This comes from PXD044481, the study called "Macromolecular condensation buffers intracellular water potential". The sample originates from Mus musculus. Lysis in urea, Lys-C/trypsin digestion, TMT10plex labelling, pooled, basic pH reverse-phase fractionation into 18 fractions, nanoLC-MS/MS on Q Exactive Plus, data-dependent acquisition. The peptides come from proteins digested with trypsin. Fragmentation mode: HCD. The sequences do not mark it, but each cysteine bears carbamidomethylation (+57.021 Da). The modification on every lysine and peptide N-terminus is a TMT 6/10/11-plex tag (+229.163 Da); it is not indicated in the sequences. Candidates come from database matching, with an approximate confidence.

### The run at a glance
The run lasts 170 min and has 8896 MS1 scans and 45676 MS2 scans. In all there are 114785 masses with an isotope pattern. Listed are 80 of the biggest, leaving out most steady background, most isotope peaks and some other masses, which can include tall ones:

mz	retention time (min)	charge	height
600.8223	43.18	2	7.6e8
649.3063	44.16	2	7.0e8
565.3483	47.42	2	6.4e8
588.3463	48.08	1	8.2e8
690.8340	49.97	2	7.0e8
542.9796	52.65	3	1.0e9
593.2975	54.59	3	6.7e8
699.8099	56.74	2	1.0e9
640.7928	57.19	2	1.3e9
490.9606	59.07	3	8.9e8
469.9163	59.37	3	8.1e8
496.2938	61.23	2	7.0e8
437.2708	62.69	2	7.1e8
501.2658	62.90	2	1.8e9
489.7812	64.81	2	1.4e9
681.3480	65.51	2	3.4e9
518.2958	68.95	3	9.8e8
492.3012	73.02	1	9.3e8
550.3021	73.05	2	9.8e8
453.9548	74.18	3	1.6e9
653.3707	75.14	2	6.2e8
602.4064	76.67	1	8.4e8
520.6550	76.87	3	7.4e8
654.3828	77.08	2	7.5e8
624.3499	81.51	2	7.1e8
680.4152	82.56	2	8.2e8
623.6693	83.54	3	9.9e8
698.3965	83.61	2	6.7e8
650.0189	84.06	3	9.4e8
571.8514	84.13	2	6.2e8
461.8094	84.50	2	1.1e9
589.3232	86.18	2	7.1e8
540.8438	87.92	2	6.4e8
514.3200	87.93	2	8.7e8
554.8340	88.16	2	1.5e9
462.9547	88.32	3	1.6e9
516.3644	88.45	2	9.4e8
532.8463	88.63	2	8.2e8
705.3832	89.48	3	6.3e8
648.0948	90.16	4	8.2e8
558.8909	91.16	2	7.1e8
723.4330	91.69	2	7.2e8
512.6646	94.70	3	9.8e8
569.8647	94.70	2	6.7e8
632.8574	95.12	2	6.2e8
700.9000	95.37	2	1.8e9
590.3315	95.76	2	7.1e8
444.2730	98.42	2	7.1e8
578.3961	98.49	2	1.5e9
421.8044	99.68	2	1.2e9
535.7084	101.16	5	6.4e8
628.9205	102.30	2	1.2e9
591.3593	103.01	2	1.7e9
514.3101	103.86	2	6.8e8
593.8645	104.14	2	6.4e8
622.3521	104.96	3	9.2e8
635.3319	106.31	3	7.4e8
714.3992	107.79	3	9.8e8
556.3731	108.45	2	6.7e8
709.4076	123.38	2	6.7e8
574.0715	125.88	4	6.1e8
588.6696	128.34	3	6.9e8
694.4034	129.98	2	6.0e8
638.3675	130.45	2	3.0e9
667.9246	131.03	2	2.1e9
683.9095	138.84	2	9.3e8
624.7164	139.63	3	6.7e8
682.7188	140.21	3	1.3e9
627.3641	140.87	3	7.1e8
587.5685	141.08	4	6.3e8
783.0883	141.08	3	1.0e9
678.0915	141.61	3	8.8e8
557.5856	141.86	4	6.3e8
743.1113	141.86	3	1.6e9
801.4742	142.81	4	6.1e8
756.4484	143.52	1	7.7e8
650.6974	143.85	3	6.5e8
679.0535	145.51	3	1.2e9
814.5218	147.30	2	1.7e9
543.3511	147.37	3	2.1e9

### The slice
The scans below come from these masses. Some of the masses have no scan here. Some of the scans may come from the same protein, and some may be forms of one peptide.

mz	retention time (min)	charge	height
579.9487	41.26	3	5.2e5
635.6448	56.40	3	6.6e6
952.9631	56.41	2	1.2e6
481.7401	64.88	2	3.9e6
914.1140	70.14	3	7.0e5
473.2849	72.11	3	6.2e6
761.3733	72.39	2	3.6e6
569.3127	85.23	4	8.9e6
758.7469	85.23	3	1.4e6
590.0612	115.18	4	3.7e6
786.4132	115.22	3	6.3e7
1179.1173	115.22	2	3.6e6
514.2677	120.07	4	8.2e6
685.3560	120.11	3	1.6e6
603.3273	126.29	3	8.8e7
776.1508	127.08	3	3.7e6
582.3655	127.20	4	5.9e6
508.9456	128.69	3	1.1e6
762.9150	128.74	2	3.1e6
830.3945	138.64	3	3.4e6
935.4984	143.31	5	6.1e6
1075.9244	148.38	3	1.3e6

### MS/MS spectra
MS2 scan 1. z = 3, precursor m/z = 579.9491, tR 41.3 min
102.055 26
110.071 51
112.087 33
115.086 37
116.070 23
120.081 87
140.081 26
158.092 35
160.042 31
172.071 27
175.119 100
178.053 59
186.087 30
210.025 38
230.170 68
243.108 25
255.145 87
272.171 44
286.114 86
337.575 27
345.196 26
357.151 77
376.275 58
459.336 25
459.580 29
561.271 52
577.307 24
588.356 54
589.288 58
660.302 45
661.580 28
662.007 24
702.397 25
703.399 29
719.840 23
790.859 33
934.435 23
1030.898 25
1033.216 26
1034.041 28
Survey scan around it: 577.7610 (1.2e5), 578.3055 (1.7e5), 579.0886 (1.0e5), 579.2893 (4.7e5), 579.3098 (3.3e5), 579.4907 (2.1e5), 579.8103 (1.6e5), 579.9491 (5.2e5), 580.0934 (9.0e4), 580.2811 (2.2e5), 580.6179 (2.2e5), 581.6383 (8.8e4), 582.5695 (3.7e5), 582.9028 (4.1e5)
Rank 1: DSESRNENASFPR
Match confidence: very high
Ions assigned:
102.055 26 Imm-E
110.071 51 none
112.087 33 Imm-R-NH3
115.086 37 none
116.070 23 none
120.081 87 Imm-F
140.081 26 none
158.092 35 y1-NH3
160.042 31 none
172.071 27 none
175.119 100 y1
178.053 59 none
186.087 30 none
210.025 38 none
230.170 68 whole tag
243.108 25 none
255.145 87 y2-NH3
272.171 44 y2
286.114 86 none
337.575 27 none
345.196 26 b1
357.151 77 none
376.275 58 none
459.336 25 none
459.580 29 none
561.271 52 b3
577.307 24 y5
588.356 54 none
589.288 58 y10^2
660.302 45 b10^2
661.580 28 none
662.007 24 none
702.397 25 none
703.399 29 none
719.840 23 none
790.859 33 none
934.435 23 y8
1030.898 25 none
1033.216 26 none
1034.041 28 none

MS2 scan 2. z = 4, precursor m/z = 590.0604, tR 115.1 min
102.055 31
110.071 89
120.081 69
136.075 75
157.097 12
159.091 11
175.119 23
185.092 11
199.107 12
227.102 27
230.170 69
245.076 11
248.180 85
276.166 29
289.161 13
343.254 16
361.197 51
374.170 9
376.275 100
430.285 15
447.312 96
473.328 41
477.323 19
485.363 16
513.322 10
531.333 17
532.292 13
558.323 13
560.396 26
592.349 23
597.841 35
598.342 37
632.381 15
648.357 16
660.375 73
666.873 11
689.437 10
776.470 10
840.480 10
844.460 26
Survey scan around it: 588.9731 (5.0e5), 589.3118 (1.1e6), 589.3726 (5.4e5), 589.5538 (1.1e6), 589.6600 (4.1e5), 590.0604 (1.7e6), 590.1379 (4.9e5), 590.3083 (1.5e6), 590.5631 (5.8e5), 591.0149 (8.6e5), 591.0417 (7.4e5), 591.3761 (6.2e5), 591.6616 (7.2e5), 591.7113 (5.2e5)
Rank 1: LSTEPSPEFSNYSEIAK
Match confidence: very high
Ions assigned:
102.055 31 Imm-E
110.071 89 none
120.081 69 Imm-F
136.075 75 Imm-Y
157.097 12 internal PS-CO
159.091 11 none
175.119 23 none
185.092 11 internal PS
199.107 12 internal EP-CO
227.102 27 internal EP
230.170 69 whole tag
245.076 11 none
248.180 85 none
276.166 29 none
289.161 13 none
343.254 16 b1
361.197 51 none
374.170 9 internal PEF
376.275 100 y1
430.285 15 b2
447.312 96 y2
473.328 41 none
477.323 19 none
485.363 16 none
513.322 10 b3-H2O
531.333 17 b3
532.292 13 none
558.323 13 none
560.396 26 y3
592.349 23 none
597.841 35 none
598.342 37 none
632.381 15 a4
648.357 16 none
660.375 73 b4
666.873 11 none
689.437 10 y4
776.470 10 y5
840.480 10 none
844.460 26 b6

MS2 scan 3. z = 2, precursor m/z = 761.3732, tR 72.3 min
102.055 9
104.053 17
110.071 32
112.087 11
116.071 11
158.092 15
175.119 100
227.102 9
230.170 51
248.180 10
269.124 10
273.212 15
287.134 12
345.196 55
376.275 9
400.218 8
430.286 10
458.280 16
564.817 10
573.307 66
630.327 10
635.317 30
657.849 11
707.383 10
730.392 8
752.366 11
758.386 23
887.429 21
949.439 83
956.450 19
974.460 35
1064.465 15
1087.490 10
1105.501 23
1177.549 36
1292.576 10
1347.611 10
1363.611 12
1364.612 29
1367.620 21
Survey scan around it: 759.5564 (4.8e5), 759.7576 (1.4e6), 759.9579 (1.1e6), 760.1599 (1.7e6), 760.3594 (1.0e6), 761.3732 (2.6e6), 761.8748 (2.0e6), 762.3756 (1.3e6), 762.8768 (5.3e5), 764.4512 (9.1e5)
Rank 1: DLDGQESMIER
Match confidence: very high
Ions assigned:
102.055 9 Imm-E
104.053 17 Imm-M
110.071 32 none
112.087 11 Imm-R-NH3
116.071 11 none
158.092 15 y1-NH3
175.119 100 y1
227.102 9 none
230.170 51 whole tag
248.180 10 none
269.124 10 none
273.212 15 none
287.134 12 y2-NH3
345.196 55 b1
376.275 9 none
400.218 8 y3-NH3
430.286 10 a2
458.280 16 b2
564.817 10 none
573.307 66 b3
630.327 10 b4
635.317 30 y5
657.849 11 none
707.383 10 none
730.392 8 a5
752.366 11 prec-H2O^2
758.386 23 b5
887.429 21 b6
949.439 83 y8
956.450 19 b7-H2O
974.460 35 b7
1064.465 15 y9
1087.490 10 b8-H2O
1105.501 23 b8
1177.549 36 y10
1292.576 10 none
1347.611 10 none
1363.611 12 none
1364.612 29 none
1367.620 21 none

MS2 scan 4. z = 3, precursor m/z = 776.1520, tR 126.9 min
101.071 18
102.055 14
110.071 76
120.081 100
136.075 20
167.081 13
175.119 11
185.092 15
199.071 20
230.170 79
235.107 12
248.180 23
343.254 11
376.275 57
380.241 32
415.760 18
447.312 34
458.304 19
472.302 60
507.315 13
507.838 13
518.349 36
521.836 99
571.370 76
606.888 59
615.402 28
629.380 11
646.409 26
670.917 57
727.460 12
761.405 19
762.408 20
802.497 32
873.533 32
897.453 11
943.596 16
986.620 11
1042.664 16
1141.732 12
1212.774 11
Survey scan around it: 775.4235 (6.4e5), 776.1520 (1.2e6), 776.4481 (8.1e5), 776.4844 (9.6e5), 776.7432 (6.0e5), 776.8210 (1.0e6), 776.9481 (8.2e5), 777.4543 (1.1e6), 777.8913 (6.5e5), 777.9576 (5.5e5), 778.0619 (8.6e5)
Rank 1: KGDALVVAQLAGVQAAK
Match confidence: very high
Ions assigned:
101.071 18 Imm-Q
102.055 14 none
110.071 76 none
120.081 100 none
136.075 20 none
167.081 13 none
175.119 11 none
185.092 15 none
199.071 20 none
230.170 79 whole tag
235.107 12 none
248.180 23 none
343.254 11 none
376.275 57 y1
380.241 32 b3^2
415.760 18 b4^2
447.312 34 y2
458.304 19 none
472.302 60 b5^2
507.315 13 none
507.838 13 none
518.349 36 y3
521.836 99 b6^2
571.370 76 b7^2
606.888 59 b8^2
615.402 28 none
629.380 11 y4-NH3
646.409 26 y4
670.917 57 b9^2
727.460 12 b10^2
761.405 19 none
762.408 20 none
802.497 32 y6
873.533 32 y7
897.453 11 none
943.596 16 b5
986.620 11 y8
1042.664 16 b6
1141.732 12 b7
1212.774 11 b8

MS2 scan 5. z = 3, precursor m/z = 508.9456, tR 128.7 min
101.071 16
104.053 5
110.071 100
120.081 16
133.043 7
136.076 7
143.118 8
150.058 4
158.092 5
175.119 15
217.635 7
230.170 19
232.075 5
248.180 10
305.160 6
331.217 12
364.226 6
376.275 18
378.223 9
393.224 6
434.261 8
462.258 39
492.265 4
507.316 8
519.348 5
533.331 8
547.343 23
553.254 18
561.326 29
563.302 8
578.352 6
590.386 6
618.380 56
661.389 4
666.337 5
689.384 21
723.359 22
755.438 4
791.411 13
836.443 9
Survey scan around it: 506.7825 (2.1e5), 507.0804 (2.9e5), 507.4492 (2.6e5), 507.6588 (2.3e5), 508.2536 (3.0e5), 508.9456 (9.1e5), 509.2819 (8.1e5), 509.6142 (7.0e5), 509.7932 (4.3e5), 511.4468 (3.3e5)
Rank 1: TMVQLGICAFR
Match confidence: very high
Ions assigned:
101.071 16 Imm-Q
104.053 5 Imm-M
110.071 100 none
120.081 16 Imm-F
133.043 7 Imm-C(cam)
136.076 7 none
143.118 8 none
150.058 4 none
158.092 5 y1-NH3
175.119 15 y1
217.635 7 none
230.170 19 whole tag
232.075 5 none
248.180 10 none
305.160 6 y2-NH3
331.217 12 b1
364.226 6 none
376.275 18 none
378.223 9 none
393.224 6 y3
434.261 8 a2
462.258 39 b2
492.265 4 none
507.316 8 none
519.348 5 none
533.331 8 a3
547.343 23 none
553.254 18 y4
561.326 29 b3
563.302 8 none
578.352 6 none
590.386 6 none
618.380 56 none
661.389 4 a4
666.337 5 y5
689.384 21 b4
723.359 22 y6
755.438 4 none
791.411 13 none
836.443 9 y7

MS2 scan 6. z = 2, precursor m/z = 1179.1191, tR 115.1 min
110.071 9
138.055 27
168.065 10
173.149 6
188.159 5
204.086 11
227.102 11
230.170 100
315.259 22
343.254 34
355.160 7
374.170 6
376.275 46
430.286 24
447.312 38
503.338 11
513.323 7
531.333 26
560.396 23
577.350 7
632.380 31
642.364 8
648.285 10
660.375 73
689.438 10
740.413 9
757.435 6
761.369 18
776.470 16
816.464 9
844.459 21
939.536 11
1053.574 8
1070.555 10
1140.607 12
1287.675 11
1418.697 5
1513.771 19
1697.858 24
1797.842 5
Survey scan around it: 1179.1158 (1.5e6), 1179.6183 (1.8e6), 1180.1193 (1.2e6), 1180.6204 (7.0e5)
The same neutral mass as scan 2, at another charge and at about the same time. Recurring here: scan 2's b3, b4, b6, y1, y2, y3, y4 and y5.
Rank 1: LSTEPSPEFSNYSEIAK
Match confidence: very high
Ions assigned:
110.071 9 none
138.055 27 none
168.065 10 none
173.149 6 none
188.159 5 none
204.086 11 none
227.102 11 internal EP
230.170 100 whole tag
315.259 22 a1
343.254 34 b1
355.160 7 none
374.170 6 internal PEF
376.275 46 y1
430.286 24 b2
447.312 38 y2
503.338 11 a3
513.323 7 b3-H2O
531.333 26 b3
560.396 23 y3
577.350 7 none
632.380 31 a4
642.364 8 b4-H2O
648.285 10 none
660.375 73 b4
689.438 10 y4
740.413 9 none
757.435 6 b5
761.369 18 none
776.470 16 y5
816.464 9 a6
844.459 21 b6
939.536 11 y6
1053.574 8 y7
1070.555 10 b8
1140.607 12 y8
1287.675 11 y9
1418.697 5 b11
1513.771 19 y11
1697.858 24 y13
1797.842 5 b14

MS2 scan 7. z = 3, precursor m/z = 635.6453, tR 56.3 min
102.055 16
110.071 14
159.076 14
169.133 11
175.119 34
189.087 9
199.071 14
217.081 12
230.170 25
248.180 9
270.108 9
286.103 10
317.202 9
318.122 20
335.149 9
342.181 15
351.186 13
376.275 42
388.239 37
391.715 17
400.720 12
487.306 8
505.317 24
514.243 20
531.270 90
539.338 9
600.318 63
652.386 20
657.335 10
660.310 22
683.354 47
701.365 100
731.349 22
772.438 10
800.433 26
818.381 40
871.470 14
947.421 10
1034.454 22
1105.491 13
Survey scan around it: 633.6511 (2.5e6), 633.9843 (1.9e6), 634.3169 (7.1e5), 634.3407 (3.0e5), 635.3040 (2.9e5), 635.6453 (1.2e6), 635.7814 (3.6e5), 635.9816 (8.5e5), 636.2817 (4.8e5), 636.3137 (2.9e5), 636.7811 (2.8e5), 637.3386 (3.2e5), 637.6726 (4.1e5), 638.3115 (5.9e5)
Rank 1: SAPDTVASESAEPVCR
Match confidence: very high
Ions assigned:
102.055 16 Imm-E
110.071 14 none
159.076 14 internal AS
169.133 11 none
175.119 34 y1
189.087 9 internal DT-CO
199.071 14 internal DT-H2O
217.081 12 internal DT
230.170 25 whole tag
248.180 9 none
270.108 9 none
286.103 10 none
317.202 9 b1
318.122 20 y2-NH3
335.149 9 y2
342.181 15 none
351.186 13 none
376.275 42 none
388.239 37 b2
391.715 17 none
400.720 12 none
487.306 8 none
505.317 24 none
514.243 20 y4-NH3
531.270 90 y4
539.338 9 none
600.318 63 b4
652.386 20 none
657.335 10 none
660.310 22 y5
683.354 47 b5-H2O
701.365 100 b5
731.349 22 y6
772.438 10 a6
800.433 26 b6
818.381 40 y7
871.470 14 b7
947.421 10 y8
1034.454 22 y9
1105.491 13 y10

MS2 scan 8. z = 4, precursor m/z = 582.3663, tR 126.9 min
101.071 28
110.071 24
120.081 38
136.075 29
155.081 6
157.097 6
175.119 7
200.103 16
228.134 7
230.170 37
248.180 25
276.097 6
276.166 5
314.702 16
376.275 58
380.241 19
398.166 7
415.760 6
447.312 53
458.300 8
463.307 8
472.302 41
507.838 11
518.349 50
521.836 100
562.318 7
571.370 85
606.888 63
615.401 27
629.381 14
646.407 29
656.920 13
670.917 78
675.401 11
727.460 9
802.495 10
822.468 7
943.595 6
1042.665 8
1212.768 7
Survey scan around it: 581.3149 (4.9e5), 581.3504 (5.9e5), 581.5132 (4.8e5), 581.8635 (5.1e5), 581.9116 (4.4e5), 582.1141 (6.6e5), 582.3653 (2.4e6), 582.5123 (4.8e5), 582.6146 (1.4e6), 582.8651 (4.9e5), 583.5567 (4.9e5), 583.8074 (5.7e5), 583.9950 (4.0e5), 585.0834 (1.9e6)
Same neutral mass as scan 4, in a different charge state and at about the same time. The peaks in common include that scan's b8^2, b9^2, b10^2, y1, y2, y3, y4 and y6.
Rank 1: KGDALVVAQLAGVQAAK
Match confidence: very high
Ions assigned:
101.071 28 Imm-Q
110.071 24 none
120.081 38 none
136.075 29 none
155.081 6 none
157.097 6 internal GV
175.119 7 none
200.103 16 internal AQ
228.134 7 internal VQ
230.170 37 whole tag
248.180 25 none
276.097 6 none
276.166 5 none
314.702 16 none
376.275 58 y1
380.241 19 b3^2
398.166 7 none
415.760 6 b4^2
447.312 53 y2
458.300 8 none
463.307 8 none
472.302 41 b5^2
507.838 11 none
518.349 50 y3
521.836 100 b6^2
562.318 7 none
571.370 85 b7^2
606.888 63 b8^2
615.401 27 none
629.381 14 y4-NH3
646.407 29 y4
656.920 13 none
670.917 78 b9^2
675.401 11 none
727.460 9 b10^2
802.495 10 y6
822.468 7 none
943.595 6 b5
1042.665 8 b6
1212.768 7 b8

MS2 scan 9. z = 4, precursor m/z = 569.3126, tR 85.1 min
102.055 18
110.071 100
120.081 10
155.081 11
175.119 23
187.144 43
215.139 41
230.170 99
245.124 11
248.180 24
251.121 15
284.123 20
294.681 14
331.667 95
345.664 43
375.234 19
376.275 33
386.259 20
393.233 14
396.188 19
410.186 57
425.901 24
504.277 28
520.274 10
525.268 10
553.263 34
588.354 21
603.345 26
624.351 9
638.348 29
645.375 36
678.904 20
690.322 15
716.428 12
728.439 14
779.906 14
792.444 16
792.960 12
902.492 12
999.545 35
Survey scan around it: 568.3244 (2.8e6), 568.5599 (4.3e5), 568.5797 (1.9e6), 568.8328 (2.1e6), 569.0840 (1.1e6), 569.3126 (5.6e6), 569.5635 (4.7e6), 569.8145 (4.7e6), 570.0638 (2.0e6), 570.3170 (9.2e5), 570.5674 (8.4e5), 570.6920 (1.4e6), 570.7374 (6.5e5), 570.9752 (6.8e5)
Rank 1: YCHEVKPGEIVEISR
Match confidence: very high
Ions assigned:
102.055 18 Imm-E
110.071 100 Imm-H
120.081 10 none
155.081 11 internal PG
175.119 23 y1
187.144 43 none
215.139 41 none
230.170 99 whole tag
245.124 11 y2-NH3
248.180 24 none
251.121 15 none
284.123 20 internal PGE
294.681 14 none
331.667 95 none
345.664 43 b3^2
375.234 19 y3
376.275 33 none
386.259 20 none
393.233 14 b1
396.188 19 none
410.186 57 b4^2
425.901 24 b6^3
504.277 28 y4
520.274 10 b9^3
525.268 10 a2
553.263 34 b2
588.354 21 none
603.345 26 y5
624.351 9 none
638.348 29 b6^2
645.375 36 none
678.904 20 y10^2
690.322 15 b3
716.428 12 y6
728.439 14 y11^2
779.906 14 b9^2
792.444 16 none
792.960 12 y12^2
902.492 12 y8
999.545 35 y9

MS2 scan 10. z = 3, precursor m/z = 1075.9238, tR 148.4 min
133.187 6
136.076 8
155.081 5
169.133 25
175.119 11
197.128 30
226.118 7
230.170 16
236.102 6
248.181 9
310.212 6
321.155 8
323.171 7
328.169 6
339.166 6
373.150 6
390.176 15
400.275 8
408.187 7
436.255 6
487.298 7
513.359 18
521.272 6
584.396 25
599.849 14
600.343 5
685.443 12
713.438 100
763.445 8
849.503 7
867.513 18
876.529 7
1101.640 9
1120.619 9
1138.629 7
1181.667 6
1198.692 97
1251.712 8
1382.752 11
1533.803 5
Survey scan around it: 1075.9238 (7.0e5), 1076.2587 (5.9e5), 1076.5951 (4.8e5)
Rank 1: GLLAEPGPSSLMPVLGYDPPQLYLAQLR at M+1
Match confidence: very high
Ions assigned:
133.187 6 none
136.076 8 Imm-Y
155.081 5 internal PG
169.133 25 internal PV-CO
175.119 11 y1
197.128 30 internal PV
226.118 7 internal PQ
230.170 16 whole tag
236.102 6 none
248.181 9 none
310.212 6 internal PVL
321.155 8 none
323.171 7 internal PPQ
328.169 6 internal MPV
339.166 6 internal PGPS
373.150 6 none
390.176 15 none
400.275 8 b2
408.187 7 none
436.255 6 internal PPQL
487.298 7 y4
513.359 18 b3
521.272 6 none
584.396 25 b4
599.849 14 y10^2
600.343 5 none
685.443 12 a5
713.438 100 b5
763.445 8 y6
849.503 7 b7-H2O
867.513 18 b7
876.529 7 y7
1101.640 9 y9
1120.619 9 b10-H2O
1138.629 7 b10
1181.667 6 y10-NH3
1198.692 97 y10
1251.712 8 b11
1382.752 11 b12
1533.803 5 y13

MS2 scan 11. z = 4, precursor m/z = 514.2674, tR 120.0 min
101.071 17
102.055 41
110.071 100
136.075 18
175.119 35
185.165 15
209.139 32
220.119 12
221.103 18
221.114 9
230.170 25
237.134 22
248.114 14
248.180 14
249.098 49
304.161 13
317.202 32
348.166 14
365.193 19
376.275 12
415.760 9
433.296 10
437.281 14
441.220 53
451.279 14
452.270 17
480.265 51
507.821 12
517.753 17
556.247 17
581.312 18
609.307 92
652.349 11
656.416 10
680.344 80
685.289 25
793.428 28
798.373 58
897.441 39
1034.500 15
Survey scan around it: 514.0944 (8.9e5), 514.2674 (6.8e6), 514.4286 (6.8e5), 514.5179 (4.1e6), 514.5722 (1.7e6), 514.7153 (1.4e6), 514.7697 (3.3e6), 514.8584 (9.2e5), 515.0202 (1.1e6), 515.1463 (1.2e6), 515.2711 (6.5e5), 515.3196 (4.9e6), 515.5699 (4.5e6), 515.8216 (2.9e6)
Rank 1: SYEALVQHVIEDHER
Match confidence: very high
Ions assigned:
101.071 17 Imm-Q
102.055 41 Imm-E
110.071 100 Imm-H
136.075 18 Imm-Y
175.119 35 y1
185.165 15 none
209.139 32 internal HV-CO
220.119 12 none
221.103 18 none
221.114 9 y3^2
230.170 25 whole tag
237.134 22 internal HV
248.114 14 none
248.180 14 none
249.098 49 none
304.161 13 y2
317.202 32 b1
348.166 14 none
365.193 19 internal VQH
376.275 12 none
415.760 9 none
433.296 10 none
437.281 14 none
441.220 53 y3
451.279 14 none
452.270 17 a2
480.265 51 b2
507.821 12 none
517.753 17 y8^2
556.247 17 y4
581.312 18 a3
609.307 92 b3
652.349 11 a4
656.416 10 none
680.344 80 b4
685.289 25 y5
793.428 28 b5
798.373 58 y6
897.441 39 y7
1034.500 15 y8

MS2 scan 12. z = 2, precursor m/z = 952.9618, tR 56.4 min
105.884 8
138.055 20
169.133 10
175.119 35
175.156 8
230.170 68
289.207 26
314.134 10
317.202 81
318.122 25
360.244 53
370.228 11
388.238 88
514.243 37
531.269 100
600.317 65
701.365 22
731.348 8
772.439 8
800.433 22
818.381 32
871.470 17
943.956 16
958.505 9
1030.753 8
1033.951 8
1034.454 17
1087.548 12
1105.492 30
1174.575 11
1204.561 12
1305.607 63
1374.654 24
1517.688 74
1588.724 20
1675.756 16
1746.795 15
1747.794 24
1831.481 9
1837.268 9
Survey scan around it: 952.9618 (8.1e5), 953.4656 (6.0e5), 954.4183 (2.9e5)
The same neutral mass as scan 7, at another charge and at about the same time. The peaks in common include that scan's b6, b7, y1, y4, y6, y7, y9 and y10.
Rank 1: SAPDTVASESAEPVCR
Match confidence: very high
Ions assigned:
105.884 8 none
138.055 20 none
169.133 10 none
175.119 35 y1
175.156 8 none
230.170 68 whole tag
289.207 26 a1
314.134 10 internal PDT
317.202 81 b1
318.122 25 y2-NH3
360.244 53 a2
370.228 11 b2-H2O
388.238 88 b2
514.243 37 y4-NH3
531.269 100 y4
600.317 65 b4
701.365 22 b5
731.348 8 y6
772.439 8 a6
800.433 22 b6
818.381 32 y7
871.470 17 b7
943.956 16 prec-H2O^2
958.505 9 b8
1030.753 8 none
1033.951 8 none
1034.454 17 y9
1087.548 12 b9
1105.492 30 y10
1174.575 11 b10
1204.561 12 y11
1305.607 63 y12
1374.654 24 b12
1517.688 74 y14
1588.724 20 y15
1675.756 16 none
1746.795 15 none
1747.794 24 none
1831.481 9 none
1837.268 9 none

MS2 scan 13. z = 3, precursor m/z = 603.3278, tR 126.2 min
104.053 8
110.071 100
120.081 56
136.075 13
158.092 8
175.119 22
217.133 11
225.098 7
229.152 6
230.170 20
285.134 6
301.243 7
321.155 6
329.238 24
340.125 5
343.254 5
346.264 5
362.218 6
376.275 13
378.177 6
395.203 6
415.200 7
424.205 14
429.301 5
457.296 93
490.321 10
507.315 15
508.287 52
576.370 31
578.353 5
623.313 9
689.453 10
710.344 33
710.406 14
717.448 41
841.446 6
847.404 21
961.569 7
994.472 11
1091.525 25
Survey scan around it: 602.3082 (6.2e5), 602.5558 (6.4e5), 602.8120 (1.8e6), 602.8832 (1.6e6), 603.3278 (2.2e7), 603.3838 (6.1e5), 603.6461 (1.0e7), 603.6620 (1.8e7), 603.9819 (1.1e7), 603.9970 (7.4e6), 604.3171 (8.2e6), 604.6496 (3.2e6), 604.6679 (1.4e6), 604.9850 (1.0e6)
Rank 1: VQFIPFHSDLGYR
Match confidence: very high
Ions assigned:
104.053 8 none
110.071 100 Imm-H
120.081 56 Imm-F
136.075 13 Imm-Y
158.092 8 y1-NH3
175.119 22 y1
217.133 11 none
225.098 7 internal HS
229.152 6 none
230.170 20 whole tag
285.134 6 internal FH
301.243 7 a1
321.155 6 y2-NH3
329.238 24 b1
340.125 5 internal HSD
343.254 5 none
346.264 5 none
362.218 6 none
376.275 13 none
378.177 6 y3-NH3
395.203 6 y3
415.200 7 y7-H2O^2
424.205 14 y7^2
429.301 5 a2
457.296 93 b2
490.321 10 none
507.315 15 none
508.287 52 y4
576.370 31 a3
578.353 5 none
623.313 9 y5
689.453 10 a4
710.344 33 y6
710.406 14 none
717.448 41 b4
841.446 6 none
847.404 21 y7
961.569 7 b6
994.472 11 y8
1091.525 25 y9

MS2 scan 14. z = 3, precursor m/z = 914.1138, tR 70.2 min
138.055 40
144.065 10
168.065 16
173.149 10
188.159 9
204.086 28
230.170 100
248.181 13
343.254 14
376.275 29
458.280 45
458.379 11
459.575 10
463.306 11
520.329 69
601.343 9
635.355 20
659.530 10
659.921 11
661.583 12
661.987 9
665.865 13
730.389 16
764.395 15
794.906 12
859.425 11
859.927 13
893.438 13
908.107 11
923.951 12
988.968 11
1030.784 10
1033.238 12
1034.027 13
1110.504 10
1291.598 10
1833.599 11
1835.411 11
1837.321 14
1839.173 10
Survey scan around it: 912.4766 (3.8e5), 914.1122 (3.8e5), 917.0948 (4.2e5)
Rank 1: LDQKEEEEEEEEEDGSK at M+1
Match confidence: very high
Ions assigned:
138.055 40 none
144.065 10 none
168.065 16 none
173.149 10 none
188.159 9 none
204.086 28 none
230.170 100 whole tag
248.181 13 none
343.254 14 b1
376.275 29 y1
458.280 45 b2
458.379 11 none
459.575 10 none
463.306 11 y2
520.329 69 y3
601.343 9 b6^2
635.355 20 y4
659.530 10 none
659.921 11 none
661.583 12 none
661.987 9 none
665.865 13 b7^2
730.389 16 b8^2
764.395 15 y5
794.906 12 b9^2
859.425 11 b10^2
859.927 13 b10^2 isotope
893.438 13 y6
908.107 11 prec-NH3^3
923.951 12 b11^2
988.968 11 none
1030.784 10 none
1033.238 12 none
1034.027 13 none
1110.504 10 b14^2
1291.598 10 none
1833.599 11 none
1835.411 11 none
1837.321 14 none
1839.173 10 none

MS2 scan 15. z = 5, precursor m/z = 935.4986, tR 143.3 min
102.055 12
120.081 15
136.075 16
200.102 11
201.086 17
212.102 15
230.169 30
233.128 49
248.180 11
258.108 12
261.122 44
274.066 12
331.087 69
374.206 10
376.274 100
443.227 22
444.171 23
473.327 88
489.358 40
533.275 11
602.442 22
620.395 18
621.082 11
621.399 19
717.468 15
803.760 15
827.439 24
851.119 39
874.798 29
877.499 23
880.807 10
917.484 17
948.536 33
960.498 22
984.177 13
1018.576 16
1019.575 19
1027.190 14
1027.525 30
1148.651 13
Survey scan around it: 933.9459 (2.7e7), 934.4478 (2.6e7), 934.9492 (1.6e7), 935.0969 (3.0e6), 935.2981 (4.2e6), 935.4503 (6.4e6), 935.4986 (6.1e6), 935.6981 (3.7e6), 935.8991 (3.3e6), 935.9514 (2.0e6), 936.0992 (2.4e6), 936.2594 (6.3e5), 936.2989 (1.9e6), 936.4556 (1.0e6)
Rank 1: TSDSKEEIKEPESFNAAAQEAEAPYISIACDLIK at M+2
Match confidence: high
Ions assigned:
102.055 12 Imm-E
120.081 15 Imm-F
136.075 16 Imm-Y
200.102 11 internal AQ
201.086 17 internal EA
212.102 15 none
230.169 30 whole tag
233.128 49 internal PY-CO
248.180 11 none
258.108 12 internal QE
261.122 44 internal PY
274.066 12 none
331.087 69 none
374.206 10 internal PYI
376.274 100 y1
443.227 22 none
444.171 23 none
473.327 88 none
489.358 40 y2
533.275 11 b3
602.442 22 y3
620.395 18 none
621.082 11 none
621.399 19 none
717.468 15 y4
803.760 15 b15^3
827.439 24 b16^3
851.119 39 b17^3
874.798 29 b18^3
877.499 23 y5
880.807 10 none
917.484 17 b19^3
948.536 33 y6
960.498 22 b20^3
984.177 13 b21^3
1018.576 16 none
1019.575 19 none
1027.190 14 b22^3
1027.525 30 b22^3 isotope
1148.651 13 y8

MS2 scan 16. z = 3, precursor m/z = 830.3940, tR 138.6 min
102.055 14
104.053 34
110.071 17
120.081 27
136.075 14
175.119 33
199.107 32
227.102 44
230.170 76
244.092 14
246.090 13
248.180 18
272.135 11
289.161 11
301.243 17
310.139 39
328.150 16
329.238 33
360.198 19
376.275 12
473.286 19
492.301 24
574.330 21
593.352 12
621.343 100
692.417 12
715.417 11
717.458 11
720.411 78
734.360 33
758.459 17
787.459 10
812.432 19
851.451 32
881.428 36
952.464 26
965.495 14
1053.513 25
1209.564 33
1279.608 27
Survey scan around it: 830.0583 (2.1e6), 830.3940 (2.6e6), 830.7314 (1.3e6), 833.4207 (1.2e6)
Rank 1: VYEVMNEDPETAFCTLANR at M+1
Match confidence: very high
Ions assigned:
102.055 14 Imm-E
104.053 34 Imm-M
110.071 17 none
120.081 27 Imm-F
136.075 14 Imm-Y
175.119 33 y1
199.107 32 internal PE-CO
227.102 44 internal PE
230.170 76 whole tag
244.092 14 internal NE
246.090 13 internal MN
248.180 18 none
272.135 11 y2-NH3
289.161 11 y2
301.243 17 a1
310.139 39 internal PET-H2O
328.150 16 internal PET
329.238 33 b1
360.198 19 y3
376.275 12 none
473.286 19 y4
492.301 24 b2
574.330 21 y5
593.352 12 a3
621.343 100 b3
692.417 12 a4
715.417 11 none
717.458 11 none
720.411 78 b4
734.360 33 y6
758.459 17 none
787.459 10 none
812.432 19 none
851.451 32 b5
881.428 36 y7
952.464 26 y8
965.495 14 b6
1053.513 25 y9
1209.564 33 b8
1279.608 27 y11

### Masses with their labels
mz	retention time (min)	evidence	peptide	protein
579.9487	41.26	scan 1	DSESRNENASFPR	Rtn4
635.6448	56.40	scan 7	SAPDTVASESAEPVCR	Usp16
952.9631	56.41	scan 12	SAPDTVASESAEPVCR	Usp16
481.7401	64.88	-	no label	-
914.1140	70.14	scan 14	LDQKEEEEEEEEEDGSK at M+1	Adnp
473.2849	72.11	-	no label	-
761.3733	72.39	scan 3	DLDGQESMIER	Usp16
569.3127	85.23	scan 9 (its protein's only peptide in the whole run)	YCHEVKPGEIVEISR	Ppat (rests on one peptide)
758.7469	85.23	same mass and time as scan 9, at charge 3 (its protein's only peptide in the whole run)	YCHEVKPGEIVEISR	Ppat (rests on one peptide)
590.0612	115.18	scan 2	LSTEPSPEFSNYSEIAK	Rtn4
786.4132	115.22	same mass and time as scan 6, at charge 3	LSTEPSPEFSNYSEIAK	Rtn4
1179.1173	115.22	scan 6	LSTEPSPEFSNYSEIAK	Rtn4
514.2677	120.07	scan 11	SYEALVQHVIEDHER	Adnp
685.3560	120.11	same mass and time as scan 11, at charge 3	SYEALVQHVIEDHER	Adnp
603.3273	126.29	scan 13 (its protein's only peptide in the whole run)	VQFIPFHSDLGYR	Abhd12 (rests on one peptide)
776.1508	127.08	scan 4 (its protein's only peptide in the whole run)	KGDALVVAQLAGVQAAK	Mocs1 (rests on one peptide)
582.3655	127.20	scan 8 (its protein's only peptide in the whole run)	KGDALVVAQLAGVQAAK	Mocs1 (rests on one peptide)
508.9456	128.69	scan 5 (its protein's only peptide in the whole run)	TMVQLGICAFR	Eif3c (rests on one peptide)
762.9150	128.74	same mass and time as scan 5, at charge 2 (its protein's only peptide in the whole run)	TMVQLGICAFR	Eif3c (rests on one peptide)
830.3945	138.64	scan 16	VYEVMNEDPETAFCTLANR at M+1	Usp16
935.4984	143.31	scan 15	TSDSKEEIKEPESFNAAAQEAEAPYISIACDLIK at M+2	Rtn4
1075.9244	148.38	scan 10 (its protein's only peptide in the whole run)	GLLAEPGPSSLMPVLGYDPPQLYLAQLR at M+1	Nol6 (rests on one peptide)

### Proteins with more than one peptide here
- Scans 1, 2, 6 and 15: 3 peptides of Reticulon-4 (Rtn4, Q99P72). These scans cover residues 417-429, 648-681 and 685-701 of its 1162 residues.
- Scans 3, 7, 12 and 16: 3 peptides of Ubiquitin carboxyl-terminal hydrolase 16 (Usp16, Q99LG0). These scans cover residues 10-25, 514-524 and 606-624 of its 825 residues.
- Scans 11 and 14: 2 peptides of Activity-dependent neuroprotector homeobox protein (Adnp, Q9Z103). These scans cover residues 232-246 and 925-941 of its 1108 residues.